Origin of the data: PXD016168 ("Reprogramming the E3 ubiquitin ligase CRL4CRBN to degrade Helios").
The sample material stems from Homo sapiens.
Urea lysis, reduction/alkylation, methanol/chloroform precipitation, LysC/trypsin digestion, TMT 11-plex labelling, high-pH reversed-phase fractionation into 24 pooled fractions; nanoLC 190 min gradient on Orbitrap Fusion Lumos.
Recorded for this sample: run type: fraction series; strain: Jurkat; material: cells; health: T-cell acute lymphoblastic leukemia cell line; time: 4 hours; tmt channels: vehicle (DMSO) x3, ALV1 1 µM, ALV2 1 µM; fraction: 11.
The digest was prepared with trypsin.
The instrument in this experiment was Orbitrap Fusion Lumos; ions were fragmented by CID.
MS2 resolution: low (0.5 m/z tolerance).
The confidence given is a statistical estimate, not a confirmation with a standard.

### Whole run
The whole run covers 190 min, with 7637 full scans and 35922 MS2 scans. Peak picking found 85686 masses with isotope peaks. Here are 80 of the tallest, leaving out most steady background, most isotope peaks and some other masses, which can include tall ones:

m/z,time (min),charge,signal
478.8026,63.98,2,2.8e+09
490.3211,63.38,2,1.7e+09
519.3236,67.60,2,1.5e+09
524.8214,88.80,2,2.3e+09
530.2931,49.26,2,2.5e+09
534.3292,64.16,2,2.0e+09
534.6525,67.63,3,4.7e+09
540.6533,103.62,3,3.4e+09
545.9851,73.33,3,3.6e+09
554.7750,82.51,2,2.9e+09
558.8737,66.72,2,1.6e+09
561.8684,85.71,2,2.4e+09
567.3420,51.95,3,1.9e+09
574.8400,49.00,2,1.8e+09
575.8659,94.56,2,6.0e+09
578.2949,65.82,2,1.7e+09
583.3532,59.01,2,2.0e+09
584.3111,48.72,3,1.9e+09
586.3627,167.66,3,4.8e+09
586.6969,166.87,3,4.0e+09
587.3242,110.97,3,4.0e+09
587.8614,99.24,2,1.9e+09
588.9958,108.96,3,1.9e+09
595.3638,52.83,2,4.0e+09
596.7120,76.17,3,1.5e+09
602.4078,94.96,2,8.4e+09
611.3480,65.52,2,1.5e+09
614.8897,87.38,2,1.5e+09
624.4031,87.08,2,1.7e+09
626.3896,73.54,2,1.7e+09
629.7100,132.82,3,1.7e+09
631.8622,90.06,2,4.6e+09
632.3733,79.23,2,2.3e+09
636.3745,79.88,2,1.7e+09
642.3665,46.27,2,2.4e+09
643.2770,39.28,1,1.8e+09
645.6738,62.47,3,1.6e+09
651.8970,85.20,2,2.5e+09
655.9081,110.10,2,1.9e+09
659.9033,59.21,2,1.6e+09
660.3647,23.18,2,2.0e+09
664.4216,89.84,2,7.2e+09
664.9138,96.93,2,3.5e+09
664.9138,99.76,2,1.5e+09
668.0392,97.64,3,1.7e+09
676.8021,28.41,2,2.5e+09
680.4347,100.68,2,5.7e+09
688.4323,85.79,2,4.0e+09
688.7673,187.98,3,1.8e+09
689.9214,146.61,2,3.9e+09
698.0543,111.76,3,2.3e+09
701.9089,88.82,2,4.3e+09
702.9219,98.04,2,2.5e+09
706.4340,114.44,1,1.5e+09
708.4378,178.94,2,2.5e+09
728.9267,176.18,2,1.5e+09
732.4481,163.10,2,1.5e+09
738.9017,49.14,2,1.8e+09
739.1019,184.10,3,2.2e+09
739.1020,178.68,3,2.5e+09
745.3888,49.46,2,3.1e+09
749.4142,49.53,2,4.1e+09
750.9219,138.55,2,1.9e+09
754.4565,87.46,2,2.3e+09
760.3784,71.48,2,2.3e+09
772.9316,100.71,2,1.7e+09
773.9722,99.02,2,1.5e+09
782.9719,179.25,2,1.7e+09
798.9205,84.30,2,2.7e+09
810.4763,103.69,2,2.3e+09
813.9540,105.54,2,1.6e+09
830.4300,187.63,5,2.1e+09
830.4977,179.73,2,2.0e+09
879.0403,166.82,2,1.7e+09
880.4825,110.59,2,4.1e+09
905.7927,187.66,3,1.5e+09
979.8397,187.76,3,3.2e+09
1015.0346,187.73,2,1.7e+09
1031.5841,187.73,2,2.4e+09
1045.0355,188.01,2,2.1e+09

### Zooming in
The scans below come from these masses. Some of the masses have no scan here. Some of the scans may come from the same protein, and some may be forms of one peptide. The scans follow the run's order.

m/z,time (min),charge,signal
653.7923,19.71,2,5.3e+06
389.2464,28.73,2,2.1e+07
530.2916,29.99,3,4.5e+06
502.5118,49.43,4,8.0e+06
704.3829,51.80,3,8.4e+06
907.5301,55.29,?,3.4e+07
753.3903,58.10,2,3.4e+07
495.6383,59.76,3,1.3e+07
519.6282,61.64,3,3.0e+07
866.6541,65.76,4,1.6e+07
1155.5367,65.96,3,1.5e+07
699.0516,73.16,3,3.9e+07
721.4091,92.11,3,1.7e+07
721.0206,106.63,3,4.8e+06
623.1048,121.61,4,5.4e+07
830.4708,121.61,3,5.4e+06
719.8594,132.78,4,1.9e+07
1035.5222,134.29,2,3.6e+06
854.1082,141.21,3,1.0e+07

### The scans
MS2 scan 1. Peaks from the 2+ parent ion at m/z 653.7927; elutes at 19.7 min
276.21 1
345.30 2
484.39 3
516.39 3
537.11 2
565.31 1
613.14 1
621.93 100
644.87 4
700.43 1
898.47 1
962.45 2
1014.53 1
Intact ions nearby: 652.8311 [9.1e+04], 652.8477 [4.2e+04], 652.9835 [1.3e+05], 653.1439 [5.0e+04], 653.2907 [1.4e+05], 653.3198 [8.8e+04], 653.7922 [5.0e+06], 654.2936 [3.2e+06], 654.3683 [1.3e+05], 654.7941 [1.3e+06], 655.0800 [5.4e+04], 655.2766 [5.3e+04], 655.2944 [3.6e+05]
ID: [+229.1629]-DGYYM[+15.9949]RPC[+57.0215] (0.70)
Source protein: 4-trimethylaminobutyraldehyde dehydrogenase (ALDH9A1, P49189), if the peptide is right
Fragment assignments: 276.21 is y2 | 345.30 is b1 | 516.39 is b6^2 | 537.11 is a3 | 565.31 is b3 | 644.87 is prec-H2O^2 | 962.45 is y7 | 1014.53 is b6-NH3

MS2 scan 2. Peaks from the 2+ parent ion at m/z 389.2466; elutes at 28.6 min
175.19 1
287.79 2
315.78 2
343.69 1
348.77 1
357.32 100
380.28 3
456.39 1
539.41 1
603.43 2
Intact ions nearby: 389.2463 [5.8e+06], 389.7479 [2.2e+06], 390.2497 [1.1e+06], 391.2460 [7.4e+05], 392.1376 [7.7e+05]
ID: no peptide assigned

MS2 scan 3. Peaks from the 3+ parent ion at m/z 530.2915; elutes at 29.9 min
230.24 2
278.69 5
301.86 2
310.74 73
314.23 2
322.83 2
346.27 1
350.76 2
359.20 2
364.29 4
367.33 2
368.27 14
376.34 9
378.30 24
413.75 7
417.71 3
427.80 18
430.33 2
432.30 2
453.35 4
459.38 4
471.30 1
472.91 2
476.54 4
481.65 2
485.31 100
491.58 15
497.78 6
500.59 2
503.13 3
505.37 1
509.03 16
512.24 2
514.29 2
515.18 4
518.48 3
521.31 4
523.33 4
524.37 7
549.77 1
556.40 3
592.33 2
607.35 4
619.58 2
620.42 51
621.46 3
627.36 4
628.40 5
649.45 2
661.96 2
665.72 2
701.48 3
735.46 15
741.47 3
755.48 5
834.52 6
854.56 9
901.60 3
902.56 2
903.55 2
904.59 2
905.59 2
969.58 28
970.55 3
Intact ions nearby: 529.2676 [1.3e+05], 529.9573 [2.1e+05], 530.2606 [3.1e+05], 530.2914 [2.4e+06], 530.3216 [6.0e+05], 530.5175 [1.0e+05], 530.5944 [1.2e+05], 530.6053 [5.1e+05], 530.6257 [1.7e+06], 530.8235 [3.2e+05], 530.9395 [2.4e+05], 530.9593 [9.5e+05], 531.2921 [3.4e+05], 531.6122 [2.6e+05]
ID: [+229.1629]-HM[+15.9949]LQVDPM[+15.9949]K[+229.1629] (0.99)
Source protein: 5'-AMP-activated protein kinase catalytic subunit alpha-1 (PRKAA1, Q13131)
Fragment assignments: 310.74 is y3^2 | 368.27 is y4^2 | 376.34 is y1 | 378.30 is b4^2 | 417.71 is y5^2 | 427.80 is b5^2 | 485.31 is b6^2 | 523.33 is y2 | 607.35 is b8^2 | 620.42 is y3 | 621.46 is y3 iso1 | 627.36 is b3 | 735.46 is y4 | 755.48 is b4 | 834.52 is y5 | 854.56 is b5 | 969.58 is b6 | 970.55 is b6 iso1

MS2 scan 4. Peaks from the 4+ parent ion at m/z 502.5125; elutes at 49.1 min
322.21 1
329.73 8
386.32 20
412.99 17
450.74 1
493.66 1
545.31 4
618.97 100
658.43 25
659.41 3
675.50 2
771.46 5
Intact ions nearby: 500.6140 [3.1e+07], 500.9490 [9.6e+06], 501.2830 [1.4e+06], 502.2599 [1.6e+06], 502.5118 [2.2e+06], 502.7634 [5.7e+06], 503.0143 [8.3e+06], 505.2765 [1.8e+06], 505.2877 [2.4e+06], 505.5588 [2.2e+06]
ID: [+229.1629]-GGSNLIPLEGHEHDFR (0.90)
Source protein: a variant or close relative of Isoform 1 of Exocyst complex component 7 (EXOC7, Q9UPT5-1)
Fragment assignments: 322.21 is y2 | 329.73 is b5^2 | 386.32 is b6^2 | 412.99 is y10^3 | 545.31 is b4 | 618.97 is y10^2 | 658.43 is b5 | 659.41 is b5 iso1 | 675.50 is y11^2 | 771.46 is b6

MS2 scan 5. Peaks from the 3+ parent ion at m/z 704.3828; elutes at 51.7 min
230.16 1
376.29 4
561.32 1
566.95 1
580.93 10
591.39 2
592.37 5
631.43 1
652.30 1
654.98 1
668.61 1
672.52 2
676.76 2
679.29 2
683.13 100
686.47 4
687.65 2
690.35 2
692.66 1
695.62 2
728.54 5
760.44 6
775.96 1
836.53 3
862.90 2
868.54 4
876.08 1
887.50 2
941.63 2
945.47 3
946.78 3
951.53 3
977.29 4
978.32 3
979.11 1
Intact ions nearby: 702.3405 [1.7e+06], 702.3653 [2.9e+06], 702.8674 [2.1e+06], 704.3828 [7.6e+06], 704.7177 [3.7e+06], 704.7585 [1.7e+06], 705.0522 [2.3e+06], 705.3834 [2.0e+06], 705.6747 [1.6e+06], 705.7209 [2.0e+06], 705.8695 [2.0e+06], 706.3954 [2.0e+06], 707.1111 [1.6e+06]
ID: [+229.1629]-MAEELK[+229.1629]PM[+15.9949]DTDK[+229.1629] (0.99)
Source protein: Protein O-GlcNAcase (OGA, O60502)
Fragment assignments: 376.29 is y1 | 580.93 is b6^2 | 592.37 is y3 | 760.44 is b9^2 | 836.53 is y5-H2O | 868.54 is b11^2 | 951.53 is y6

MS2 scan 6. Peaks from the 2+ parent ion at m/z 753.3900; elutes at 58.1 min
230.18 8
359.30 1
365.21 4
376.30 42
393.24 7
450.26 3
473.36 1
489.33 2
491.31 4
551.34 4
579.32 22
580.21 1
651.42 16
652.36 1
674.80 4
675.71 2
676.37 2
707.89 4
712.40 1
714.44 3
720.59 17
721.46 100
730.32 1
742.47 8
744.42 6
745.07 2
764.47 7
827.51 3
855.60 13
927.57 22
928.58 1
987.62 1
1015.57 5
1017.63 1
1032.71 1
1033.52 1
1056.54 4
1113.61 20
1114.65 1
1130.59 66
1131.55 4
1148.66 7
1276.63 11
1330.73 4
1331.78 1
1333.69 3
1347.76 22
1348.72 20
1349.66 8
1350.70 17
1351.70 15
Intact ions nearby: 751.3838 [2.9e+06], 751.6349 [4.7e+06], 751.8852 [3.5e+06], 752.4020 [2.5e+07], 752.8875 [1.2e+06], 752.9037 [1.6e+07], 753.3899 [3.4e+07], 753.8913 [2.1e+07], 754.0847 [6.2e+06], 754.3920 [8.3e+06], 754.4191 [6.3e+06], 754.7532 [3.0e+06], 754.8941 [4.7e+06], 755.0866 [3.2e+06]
ID: [+229.1629]-YGEYIC[+57.0215]DK[+229.1629] (0.99)
Source protein: Probable ATP-dependent RNA helicase DDX59 (DDX59, Q5T1V6)
Fragment assignments: 365.21 is a1 | 376.30 is y1 | 393.24 is b1 | 450.26 is b2 | 491.31 is y2 | 551.34 is a3 | 579.32 is b3 | 580.21 is b3 iso1 | 651.42 is y3 | 652.36 is y3 iso1 | 714.44 is a4 | 742.47 is b4 | 744.42 is prec-H2O^2 | 764.47 is y4 | 827.51 is a5 | 855.60 is b5 | 927.57 is y5 | 928.58 is y5 iso1 | 1015.57 is b6 | 1056.54 is y6 | 1113.61 is y7 | 1114.65 is y7 iso1 | 1130.59 is b7 | 1131.55 is b7 iso1

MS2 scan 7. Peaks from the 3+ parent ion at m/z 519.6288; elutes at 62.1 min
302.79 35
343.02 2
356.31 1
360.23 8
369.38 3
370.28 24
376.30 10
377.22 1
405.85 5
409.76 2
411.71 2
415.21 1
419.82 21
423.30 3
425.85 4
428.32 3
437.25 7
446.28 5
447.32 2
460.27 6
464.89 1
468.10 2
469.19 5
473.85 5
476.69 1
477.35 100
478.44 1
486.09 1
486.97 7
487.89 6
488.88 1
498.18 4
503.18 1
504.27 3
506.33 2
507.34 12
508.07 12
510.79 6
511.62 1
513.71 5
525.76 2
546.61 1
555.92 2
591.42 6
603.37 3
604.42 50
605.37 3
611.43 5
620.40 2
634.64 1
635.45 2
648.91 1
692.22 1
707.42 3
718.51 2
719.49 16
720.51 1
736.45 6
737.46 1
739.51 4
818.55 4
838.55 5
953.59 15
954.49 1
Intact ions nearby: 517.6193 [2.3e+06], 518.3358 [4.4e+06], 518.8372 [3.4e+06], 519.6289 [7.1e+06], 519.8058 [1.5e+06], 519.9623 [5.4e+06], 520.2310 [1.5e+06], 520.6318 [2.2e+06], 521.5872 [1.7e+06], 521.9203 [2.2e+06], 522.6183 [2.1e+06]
ID: [+229.1629]-HMLQVDPMK[+229.1629] (0.99)
Source protein: 5'-AMP-activated protein kinase catalytic subunit alpha-1 (PRKAA1, Q13131)
Fragment assignments: 302.79 is y3^2 | 360.23 is y4^2 | 370.28 is b4^2 | 376.30 is y1 | 377.22 is y1 iso1 | 419.82 is b5^2 | 473.85 is y6^2 | 477.35 is b6^2 | 507.34 is y2 | 591.42 is b8^2 | 604.42 is y3 | 605.37 is y3 iso1 | 611.43 is b3 | 719.49 is y4 | 720.51 is y4 iso1 | 739.51 is b4 | 818.55 is y5 | 838.55 is b5 | 953.59 is b6 | 954.49 is b6 iso1

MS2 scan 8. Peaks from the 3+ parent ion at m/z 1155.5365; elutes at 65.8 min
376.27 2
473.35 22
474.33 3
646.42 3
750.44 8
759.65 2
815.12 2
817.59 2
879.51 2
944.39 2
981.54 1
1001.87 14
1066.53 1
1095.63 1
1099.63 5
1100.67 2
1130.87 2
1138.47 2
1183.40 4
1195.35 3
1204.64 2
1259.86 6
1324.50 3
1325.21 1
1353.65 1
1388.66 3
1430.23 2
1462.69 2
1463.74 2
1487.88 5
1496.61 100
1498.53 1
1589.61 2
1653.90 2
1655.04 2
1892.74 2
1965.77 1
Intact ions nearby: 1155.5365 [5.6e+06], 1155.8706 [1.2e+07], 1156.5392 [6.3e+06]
ID: [+229.1629]-GPYVLGPADREDEEEDEEEEEQTDPK[+229.1629] as its M+1 isotope (0.95)
Source protein: 1-phosphatidylinositol 4,5-bisphosphate phosphodiesterase beta-3 (PLCB3, Q01970)
Fragment assignments: 376.27 is y1 | 473.35 is y2 | 474.33 is y2 iso1 | 646.42 is b4 | 750.44 is b12^2 | 944.39 is b15^2 | 1001.87 is b16^2 | 1099.63 is b9 | 1100.67 is b9 iso1 | 1130.87 is b18^2 | 1183.40 is y17^2 | 1195.35 is b19^2 | 1204.64 is y8 | 1259.86 is b20^2 | 1462.69 is y10 | 1463.74 is y10 iso1 | 1496.61 is b24^2

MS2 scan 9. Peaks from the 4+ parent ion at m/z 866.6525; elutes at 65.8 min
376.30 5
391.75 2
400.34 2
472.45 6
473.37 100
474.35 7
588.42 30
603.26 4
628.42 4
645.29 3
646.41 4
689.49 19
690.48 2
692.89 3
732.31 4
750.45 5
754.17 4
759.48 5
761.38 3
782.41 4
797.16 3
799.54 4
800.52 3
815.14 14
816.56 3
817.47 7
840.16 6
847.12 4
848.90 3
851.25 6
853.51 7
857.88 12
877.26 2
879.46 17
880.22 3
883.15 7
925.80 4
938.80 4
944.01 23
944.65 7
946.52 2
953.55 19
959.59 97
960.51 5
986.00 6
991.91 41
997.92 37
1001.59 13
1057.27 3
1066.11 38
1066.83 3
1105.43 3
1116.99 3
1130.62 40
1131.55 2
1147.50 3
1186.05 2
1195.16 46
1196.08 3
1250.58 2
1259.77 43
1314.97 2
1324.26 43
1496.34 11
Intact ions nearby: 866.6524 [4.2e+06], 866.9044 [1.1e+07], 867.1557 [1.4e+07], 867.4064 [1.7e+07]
ID: [+229.1629]-GPYVLGPADREDEEEDEEEEEQTDPK[+229.1629] (0.99)
Source protein: 1-phosphatidylinositol 4,5-bisphosphate phosphodiesterase beta-3 (PLCB3, Q01970)
Fragment assignments: 376.30 is y1 | 473.37 is y2 | 474.35 is y2 iso1 | 588.42 is y3 | 646.41 is b4 | 689.49 is y4 | 690.48 is y4 iso1 | 692.89 is b11^2 | 750.45 is b12^2 | 759.48 is b5 | 815.14 is b13^2 | 816.56 is b6 | 817.47 is y5 | 879.46 is b14^2 | 944.01 is b15^2 | 946.52 is y6 | 1001.59 is b16^2 | 1066.11 is b17^2 | 1130.62 is b18^2 | 1195.16 is b19^2 | 1259.77 is b20^2 | 1324.26 is b21^2 | 1496.34 is b24^2

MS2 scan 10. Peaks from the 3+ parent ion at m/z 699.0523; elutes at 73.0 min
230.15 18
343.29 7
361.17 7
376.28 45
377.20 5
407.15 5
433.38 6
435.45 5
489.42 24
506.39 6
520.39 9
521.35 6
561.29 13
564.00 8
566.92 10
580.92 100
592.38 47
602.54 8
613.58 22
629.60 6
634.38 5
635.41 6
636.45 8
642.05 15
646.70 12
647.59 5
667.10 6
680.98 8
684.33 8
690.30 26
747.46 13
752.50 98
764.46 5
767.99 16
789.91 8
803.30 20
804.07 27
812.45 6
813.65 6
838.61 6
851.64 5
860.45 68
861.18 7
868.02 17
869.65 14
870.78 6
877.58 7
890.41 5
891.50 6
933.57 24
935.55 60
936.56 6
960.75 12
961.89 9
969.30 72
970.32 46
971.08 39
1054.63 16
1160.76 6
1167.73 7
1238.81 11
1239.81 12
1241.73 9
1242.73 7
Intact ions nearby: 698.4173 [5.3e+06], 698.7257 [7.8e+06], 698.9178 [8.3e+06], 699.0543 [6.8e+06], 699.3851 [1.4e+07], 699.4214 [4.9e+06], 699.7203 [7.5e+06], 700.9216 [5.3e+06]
Relative to scan 5, this peptide measures about 15.99 Da lighter. Shared peaks include that scan's b6^2, y1 and y3. Moved by the same mass, divided by the ion's charge: that scan's b9^2 to 752.50, b11^2 to 860.45, y6 to 935.55.
ID: [+229.1629]-MAEELK[+229.1629]PMDTDK[+229.1629] (0.99)
Source protein: Protein O-GlcNAcase (OGA, O60502)
Fragment assignments: 361.17 is b1 | 376.28 is y1 | 377.20 is y1 iso1 | 561.29 is b3 | 580.92 is b6^2 | 592.38 is y3 | 629.60 is b7^2 | 646.70 is y7^2 | 690.30 is b4 | 752.50 is b9^2 | 767.99 is y9^2 | 803.30 is b5 or b10^2 | 860.45 is b11^2 | 868.02 is y11^2 | 935.55 is y6 | 936.56 is y6 iso1 | 1160.76 is b6 | 1239.81 is b7-H2O

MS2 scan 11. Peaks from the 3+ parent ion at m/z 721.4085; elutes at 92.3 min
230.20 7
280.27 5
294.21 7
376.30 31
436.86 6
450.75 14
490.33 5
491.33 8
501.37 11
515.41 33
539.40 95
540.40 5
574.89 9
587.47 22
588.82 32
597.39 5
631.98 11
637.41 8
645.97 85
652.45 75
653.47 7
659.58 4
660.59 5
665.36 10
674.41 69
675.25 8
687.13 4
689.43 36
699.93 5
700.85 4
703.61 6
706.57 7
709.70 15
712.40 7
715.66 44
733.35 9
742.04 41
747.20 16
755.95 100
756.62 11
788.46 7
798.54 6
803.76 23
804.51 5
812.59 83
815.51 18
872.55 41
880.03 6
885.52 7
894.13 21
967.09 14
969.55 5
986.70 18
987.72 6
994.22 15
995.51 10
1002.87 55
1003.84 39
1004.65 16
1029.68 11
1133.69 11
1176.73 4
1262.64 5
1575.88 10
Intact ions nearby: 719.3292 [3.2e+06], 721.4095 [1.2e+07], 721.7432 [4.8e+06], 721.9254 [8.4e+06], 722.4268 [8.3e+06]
ID: [+229.1629]-K[+229.1629]PSEEFNGYLYK[+229.1629] (0.99)
Source protein: StAR-related lipid transfer protein 4 (STARD4, Q96DR4)
Fragment assignments: 294.21 is b1^2 | 376.30 is y1 | 436.86 is y5^2 | 450.75 is b4^2 | 515.41 is b5^2 | 539.40 is y2 | 540.40 is y2 iso1 | 587.47 is b1 | 588.82 is b6^2 | 631.98 is y8^2 | 645.97 is b7^2 | 652.45 is y3 | 653.47 is y3 iso1 | 665.36 is b8-H2O^2 | 674.41 is b8^2 | 715.66 is prec-H2O^3 | 747.20 is b9-H2O^2 | 755.95 is b9^2 | 788.46 is y11^2 | 798.54 is y4-NH3 | 803.76 is b10-H2O^2 | 812.59 is b10^2 | 815.51 is y4 | 872.55 is y5 | 894.13 is b11^2 | 969.55 is y6-NH3 | 986.70 is y6 | 987.72 is y6 iso1 | 1029.68 is b5 | 1133.69 is y7 | 1176.73 is b6 | 1262.64 is y8 | 1575.88 is y11

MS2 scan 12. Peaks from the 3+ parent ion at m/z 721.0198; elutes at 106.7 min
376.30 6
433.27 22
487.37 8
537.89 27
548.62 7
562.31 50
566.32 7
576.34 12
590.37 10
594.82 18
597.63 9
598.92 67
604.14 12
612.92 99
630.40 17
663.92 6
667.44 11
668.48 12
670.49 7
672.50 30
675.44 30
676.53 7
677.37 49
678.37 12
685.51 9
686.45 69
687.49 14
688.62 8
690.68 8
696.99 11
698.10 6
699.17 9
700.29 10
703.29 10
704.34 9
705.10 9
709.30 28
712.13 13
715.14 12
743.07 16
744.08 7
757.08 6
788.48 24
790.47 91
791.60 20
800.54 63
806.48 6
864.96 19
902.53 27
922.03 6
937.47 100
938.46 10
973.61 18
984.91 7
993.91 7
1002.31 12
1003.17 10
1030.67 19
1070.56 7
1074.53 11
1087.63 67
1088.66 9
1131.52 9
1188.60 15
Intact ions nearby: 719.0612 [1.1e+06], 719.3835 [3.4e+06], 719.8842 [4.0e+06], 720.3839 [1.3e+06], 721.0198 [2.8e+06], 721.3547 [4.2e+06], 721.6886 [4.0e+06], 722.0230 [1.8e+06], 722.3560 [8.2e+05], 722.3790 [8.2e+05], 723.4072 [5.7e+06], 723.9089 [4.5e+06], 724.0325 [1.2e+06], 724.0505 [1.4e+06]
ID: [+229.1629]-C[+57.0215]WVLNAGGHFIDENGSR (0.99)
Source protein: UDP-N-acetylhexosamine pyrophosphorylase (UAP1, Q16222)
Fragment assignments: 433.27 is y4 | 487.37 is b6^2 | 537.89 is y9^2 | 562.31 is y5 | 566.32 is y10^2 | 576.34 is b2 | 594.82 is y11^2 | 612.92 is b9^2 | 630.40 is y12^2 | 675.44 is b3 | 676.53 is b3 iso1 | 677.37 is y6 | 678.37 is y6 iso1 | 686.45 is b10^2 | 715.14 is prec-H2O^3 | 743.07 is b11^2 | 788.48 is b4 | 790.47 is y7 | 791.60 is y7 iso1 | 800.54 is b12^2 | 864.96 is b13^2 | 902.53 is b5 | 922.03 is b14^2 | 937.47 is y8 | 938.46 is y8 iso1 | 973.61 is b6 | 993.91 is b16^2 | 1030.67 is b7 | 1070.56 is b8-NH3 | 1074.53 is y9 | 1087.63 is b8 | 1088.66 is b8 iso1 | 1131.52 is y10 | 1188.60 is y11

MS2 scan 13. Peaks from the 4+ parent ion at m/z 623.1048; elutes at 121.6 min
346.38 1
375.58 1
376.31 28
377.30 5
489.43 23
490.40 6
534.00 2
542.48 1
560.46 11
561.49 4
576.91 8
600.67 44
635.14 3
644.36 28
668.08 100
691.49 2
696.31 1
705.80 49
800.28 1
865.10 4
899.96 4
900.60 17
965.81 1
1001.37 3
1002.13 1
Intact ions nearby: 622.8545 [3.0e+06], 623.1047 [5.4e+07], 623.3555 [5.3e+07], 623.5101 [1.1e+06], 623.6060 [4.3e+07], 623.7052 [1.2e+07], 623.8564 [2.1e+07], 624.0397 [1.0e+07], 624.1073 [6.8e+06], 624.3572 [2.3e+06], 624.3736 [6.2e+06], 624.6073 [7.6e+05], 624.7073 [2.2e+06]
ID: [+229.1629]-QALHEVHPISSGLEAMALK[+229.1629] (0.90)
Source protein: E3 ubiquitin-protein ligase CBL (CBL, P22681)
Fragment assignments: 376.31 is y1 | 377.30 is y1 iso1 | 489.43 is y2 | 490.40 is y2 iso1 | 534.00 is b13^3 | 560.46 is y3 | 561.49 is y3 iso1 | 576.91 is b14^3 | 600.67 is b15^3 | 644.36 is b16^3 or y16-H2O^3 | 668.08 is b17^3 | 691.49 is y4 | 899.96 is b15^2 | 1001.37 is b17^2

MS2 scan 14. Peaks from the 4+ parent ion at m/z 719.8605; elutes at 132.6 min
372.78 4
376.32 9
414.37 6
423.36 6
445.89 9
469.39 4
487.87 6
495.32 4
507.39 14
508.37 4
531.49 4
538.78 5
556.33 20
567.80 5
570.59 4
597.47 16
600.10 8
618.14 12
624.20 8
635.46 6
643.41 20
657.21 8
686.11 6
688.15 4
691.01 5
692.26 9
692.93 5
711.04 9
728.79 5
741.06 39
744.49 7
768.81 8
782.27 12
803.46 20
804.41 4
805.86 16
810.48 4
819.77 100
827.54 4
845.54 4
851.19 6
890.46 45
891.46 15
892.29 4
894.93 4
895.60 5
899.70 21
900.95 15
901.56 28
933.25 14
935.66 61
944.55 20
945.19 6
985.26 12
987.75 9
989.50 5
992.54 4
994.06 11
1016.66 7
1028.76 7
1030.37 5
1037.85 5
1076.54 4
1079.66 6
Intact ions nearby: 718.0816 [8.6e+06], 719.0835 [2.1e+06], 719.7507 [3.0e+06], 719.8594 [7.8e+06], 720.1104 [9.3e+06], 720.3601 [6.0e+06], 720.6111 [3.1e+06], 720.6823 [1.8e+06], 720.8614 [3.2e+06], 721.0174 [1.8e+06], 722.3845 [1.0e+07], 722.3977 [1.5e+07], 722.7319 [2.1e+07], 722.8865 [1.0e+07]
ID: [+229.1629]-APAQFTFSPHGGPIYSVSC[+57.0215]SPFHR (0.99)
Source protein: Cytoplasmic dynein 2 intermediate chain 2 (DYNC2I2, Q96EX3)
Fragment assignments: 445.89 is y7^2 | 469.39 is b3 | 495.32 is y8^2 | 538.78 is y9^2 | 556.33 is y4 | 597.47 is b4 | 600.10 is y16^3 | 643.41 is y5 | 744.49 is b5 | 782.27 is y14^2 | 803.46 is y6 | 804.41 is y6 iso1 | 819.77 is b14^2 | 827.54 is b6-H2O | 845.54 is b6 | 851.19 is y15^2 | 890.46 is y7 | 891.46 is y7 iso1 | 899.70 is y16^2 | 900.95 is b15^2 | 935.66 is b16-H2O^2 | 944.55 is b16^2 | 985.26 is b17-H2O^2 | 989.50 is y8 | 992.54 is b7 | 994.06 is b17^2 | 1016.66 is y18^2 | 1076.54 is y9 | 1079.66 is b8

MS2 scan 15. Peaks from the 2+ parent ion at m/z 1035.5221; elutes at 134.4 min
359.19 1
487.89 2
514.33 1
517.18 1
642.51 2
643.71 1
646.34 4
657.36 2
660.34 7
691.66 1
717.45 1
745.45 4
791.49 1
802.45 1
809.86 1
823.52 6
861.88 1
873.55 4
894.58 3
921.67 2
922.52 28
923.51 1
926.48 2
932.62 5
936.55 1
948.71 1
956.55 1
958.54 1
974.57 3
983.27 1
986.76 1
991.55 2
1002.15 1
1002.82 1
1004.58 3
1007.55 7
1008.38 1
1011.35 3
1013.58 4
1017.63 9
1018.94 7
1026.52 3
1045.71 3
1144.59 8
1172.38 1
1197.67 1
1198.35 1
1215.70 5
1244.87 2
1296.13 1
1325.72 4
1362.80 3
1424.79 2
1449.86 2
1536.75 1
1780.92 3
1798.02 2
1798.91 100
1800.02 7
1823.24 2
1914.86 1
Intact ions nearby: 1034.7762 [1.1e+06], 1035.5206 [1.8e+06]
ID: [+229.1629]-GETEVGATAVAFSSFDPR (0.99)
Source protein: Cytoplasmic dynein 2 intermediate chain 2 (DYNC2I2, Q96EX3)
Fragment assignments: 646.34 is b4 | 745.45 is b5 | 873.55 is b7 | 926.48 is y8 | 974.57 is b8 | 1007.55 is y9-H2O | 1008.38 is y9-H2O iso1 | 1017.63 is a9 | 1026.52 is prec-H2O^2 | 1045.71 is b9 | 1144.59 is b10 | 1215.70 is b11 | 1325.72 is y13 | 1362.80 is b12 | 1780.92 is b16-H2O | 1798.91 is b16 | 1800.02 is b16 iso1

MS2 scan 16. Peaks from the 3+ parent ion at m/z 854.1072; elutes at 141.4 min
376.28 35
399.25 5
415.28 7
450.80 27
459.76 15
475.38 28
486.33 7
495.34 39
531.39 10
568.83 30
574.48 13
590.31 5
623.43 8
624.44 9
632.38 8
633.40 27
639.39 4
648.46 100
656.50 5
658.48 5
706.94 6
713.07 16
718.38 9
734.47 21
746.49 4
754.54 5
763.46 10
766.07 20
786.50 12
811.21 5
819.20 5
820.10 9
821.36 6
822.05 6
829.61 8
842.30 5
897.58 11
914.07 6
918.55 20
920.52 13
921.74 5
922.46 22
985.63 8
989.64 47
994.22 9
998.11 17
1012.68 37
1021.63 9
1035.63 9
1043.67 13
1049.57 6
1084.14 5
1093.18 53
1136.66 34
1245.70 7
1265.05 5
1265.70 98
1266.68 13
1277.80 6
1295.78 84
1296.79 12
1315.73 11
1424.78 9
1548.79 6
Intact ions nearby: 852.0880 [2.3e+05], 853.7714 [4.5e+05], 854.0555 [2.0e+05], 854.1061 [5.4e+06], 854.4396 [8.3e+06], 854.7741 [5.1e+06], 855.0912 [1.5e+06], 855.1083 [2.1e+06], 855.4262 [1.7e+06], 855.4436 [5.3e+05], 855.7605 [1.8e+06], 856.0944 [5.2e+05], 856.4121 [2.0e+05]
ID: [+229.1629]-N[+0.9840]SVTGGTAAFEPSVDYC[+57.0215]VVK[+229.1629] (0.95)
Source protein: Multifunctional protein CAD (CAD, P27708)
Fragment assignments: 376.28 is y1 | 415.28 is b2-NH3 | 459.76 is b8^2 | 475.38 is y2 | 495.34 is b9^2 | 531.39 is b3 | 568.83 is b10^2 | 574.48 is y3 | 624.44 is b11-H2O^2 | 632.38 is b4 | 633.40 is b11^2 | 648.46 is y9^2 | 713.07 is y10^2 | 718.38 is a6 | 734.47 is y4 | 746.49 is b6 | 766.07 is b14-H2O^2 | 786.50 is y11^2 | 822.05 is y12^2 | 829.61 is b7-H2O | 897.58 is y5 | 914.07 is b16^2 | 918.55 is b8 | 989.64 is b9 | 994.22 is b17^2 | 1012.68 is y6 | 1043.67 is b18^2 | 1084.14 is b19-H2O^2 | 1093.18 is b19^2 | 1136.66 is b10 | 1265.70 is b11 | 1266.68 is b11 iso1 | 1277.80 is y9-H2O | 1295.78 is y9 | 1296.79 is y9 iso1 | 1424.78 is y10 | 1548.79 is b14

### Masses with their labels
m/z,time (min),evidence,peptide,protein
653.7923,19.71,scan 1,[+229.1629]-DGYYM[+15.9949]RPC[+57.0215] (uncertain),"ALDH9A1, if the peptide is right"
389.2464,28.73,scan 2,unlabelled,-
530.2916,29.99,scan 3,[+229.1629]-HM[+15.9949]LQVDPM[+15.9949]K[+229.1629],PRKAA1
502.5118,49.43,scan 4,[+229.1629]-GGSNLIPLEGHEHDFR,a variant or close relative of EXOC7
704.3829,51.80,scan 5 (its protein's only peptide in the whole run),[+229.1629]-MAEELK[+229.1629]PM[+15.9949]DTDK[+229.1629],OGA (rests on one peptide)
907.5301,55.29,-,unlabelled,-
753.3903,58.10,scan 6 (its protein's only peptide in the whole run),[+229.1629]-YGEYIC[+57.0215]DK[+229.1629],DDX59 (rests on one peptide)
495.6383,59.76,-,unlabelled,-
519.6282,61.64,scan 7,[+229.1629]-HMLQVDPMK[+229.1629],PRKAA1
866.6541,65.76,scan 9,[+229.1629]-GPYVLGPADREDEEEDEEEEEQTDPK[+229.1629],PLCB3
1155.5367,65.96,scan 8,[+229.1629]-GPYVLGPADREDEEEDEEEEEQTDPK[+229.1629] as its M+1 isotope,PLCB3
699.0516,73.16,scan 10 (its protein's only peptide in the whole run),[+229.1629]-MAEELK[+229.1629]PMDTDK[+229.1629],OGA (rests on one peptide)
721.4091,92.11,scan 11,[+229.1629]-K[+229.1629]PSEEFNGYLYK[+229.1629],STARD4
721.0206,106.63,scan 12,[+229.1629]-C[+57.0215]WVLNAGGHFIDENGSR,UAP1
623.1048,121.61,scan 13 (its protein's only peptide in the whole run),[+229.1629]-QALHEVHPISSGLEAMALK[+229.1629],CBL (rests on one peptide)
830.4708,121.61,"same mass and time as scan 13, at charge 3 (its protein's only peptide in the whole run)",[+229.1629]-QALHEVHPISSGLEAMALK[+229.1629],CBL (rests on one peptide)
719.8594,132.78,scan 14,[+229.1629]-APAQFTFSPHGGPIYSVSC[+57.0215]SPFHR,DYNC2I2
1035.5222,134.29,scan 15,[+229.1629]-GETEVGATAVAFSSFDPR,DYNC2I2
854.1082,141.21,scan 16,[+229.1629]-N[+0.9840]SVTGGTAAFEPSVDYC[+57.0215]VVK[+229.1629],CAD

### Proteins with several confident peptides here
- Scans 14 and 15: 2 peptides of Cytoplasmic dynein 2 intermediate chain 2 (DYNC2I2, Q96EX3). These scans cover residues 331-348 and 382-405 of its 536 residues.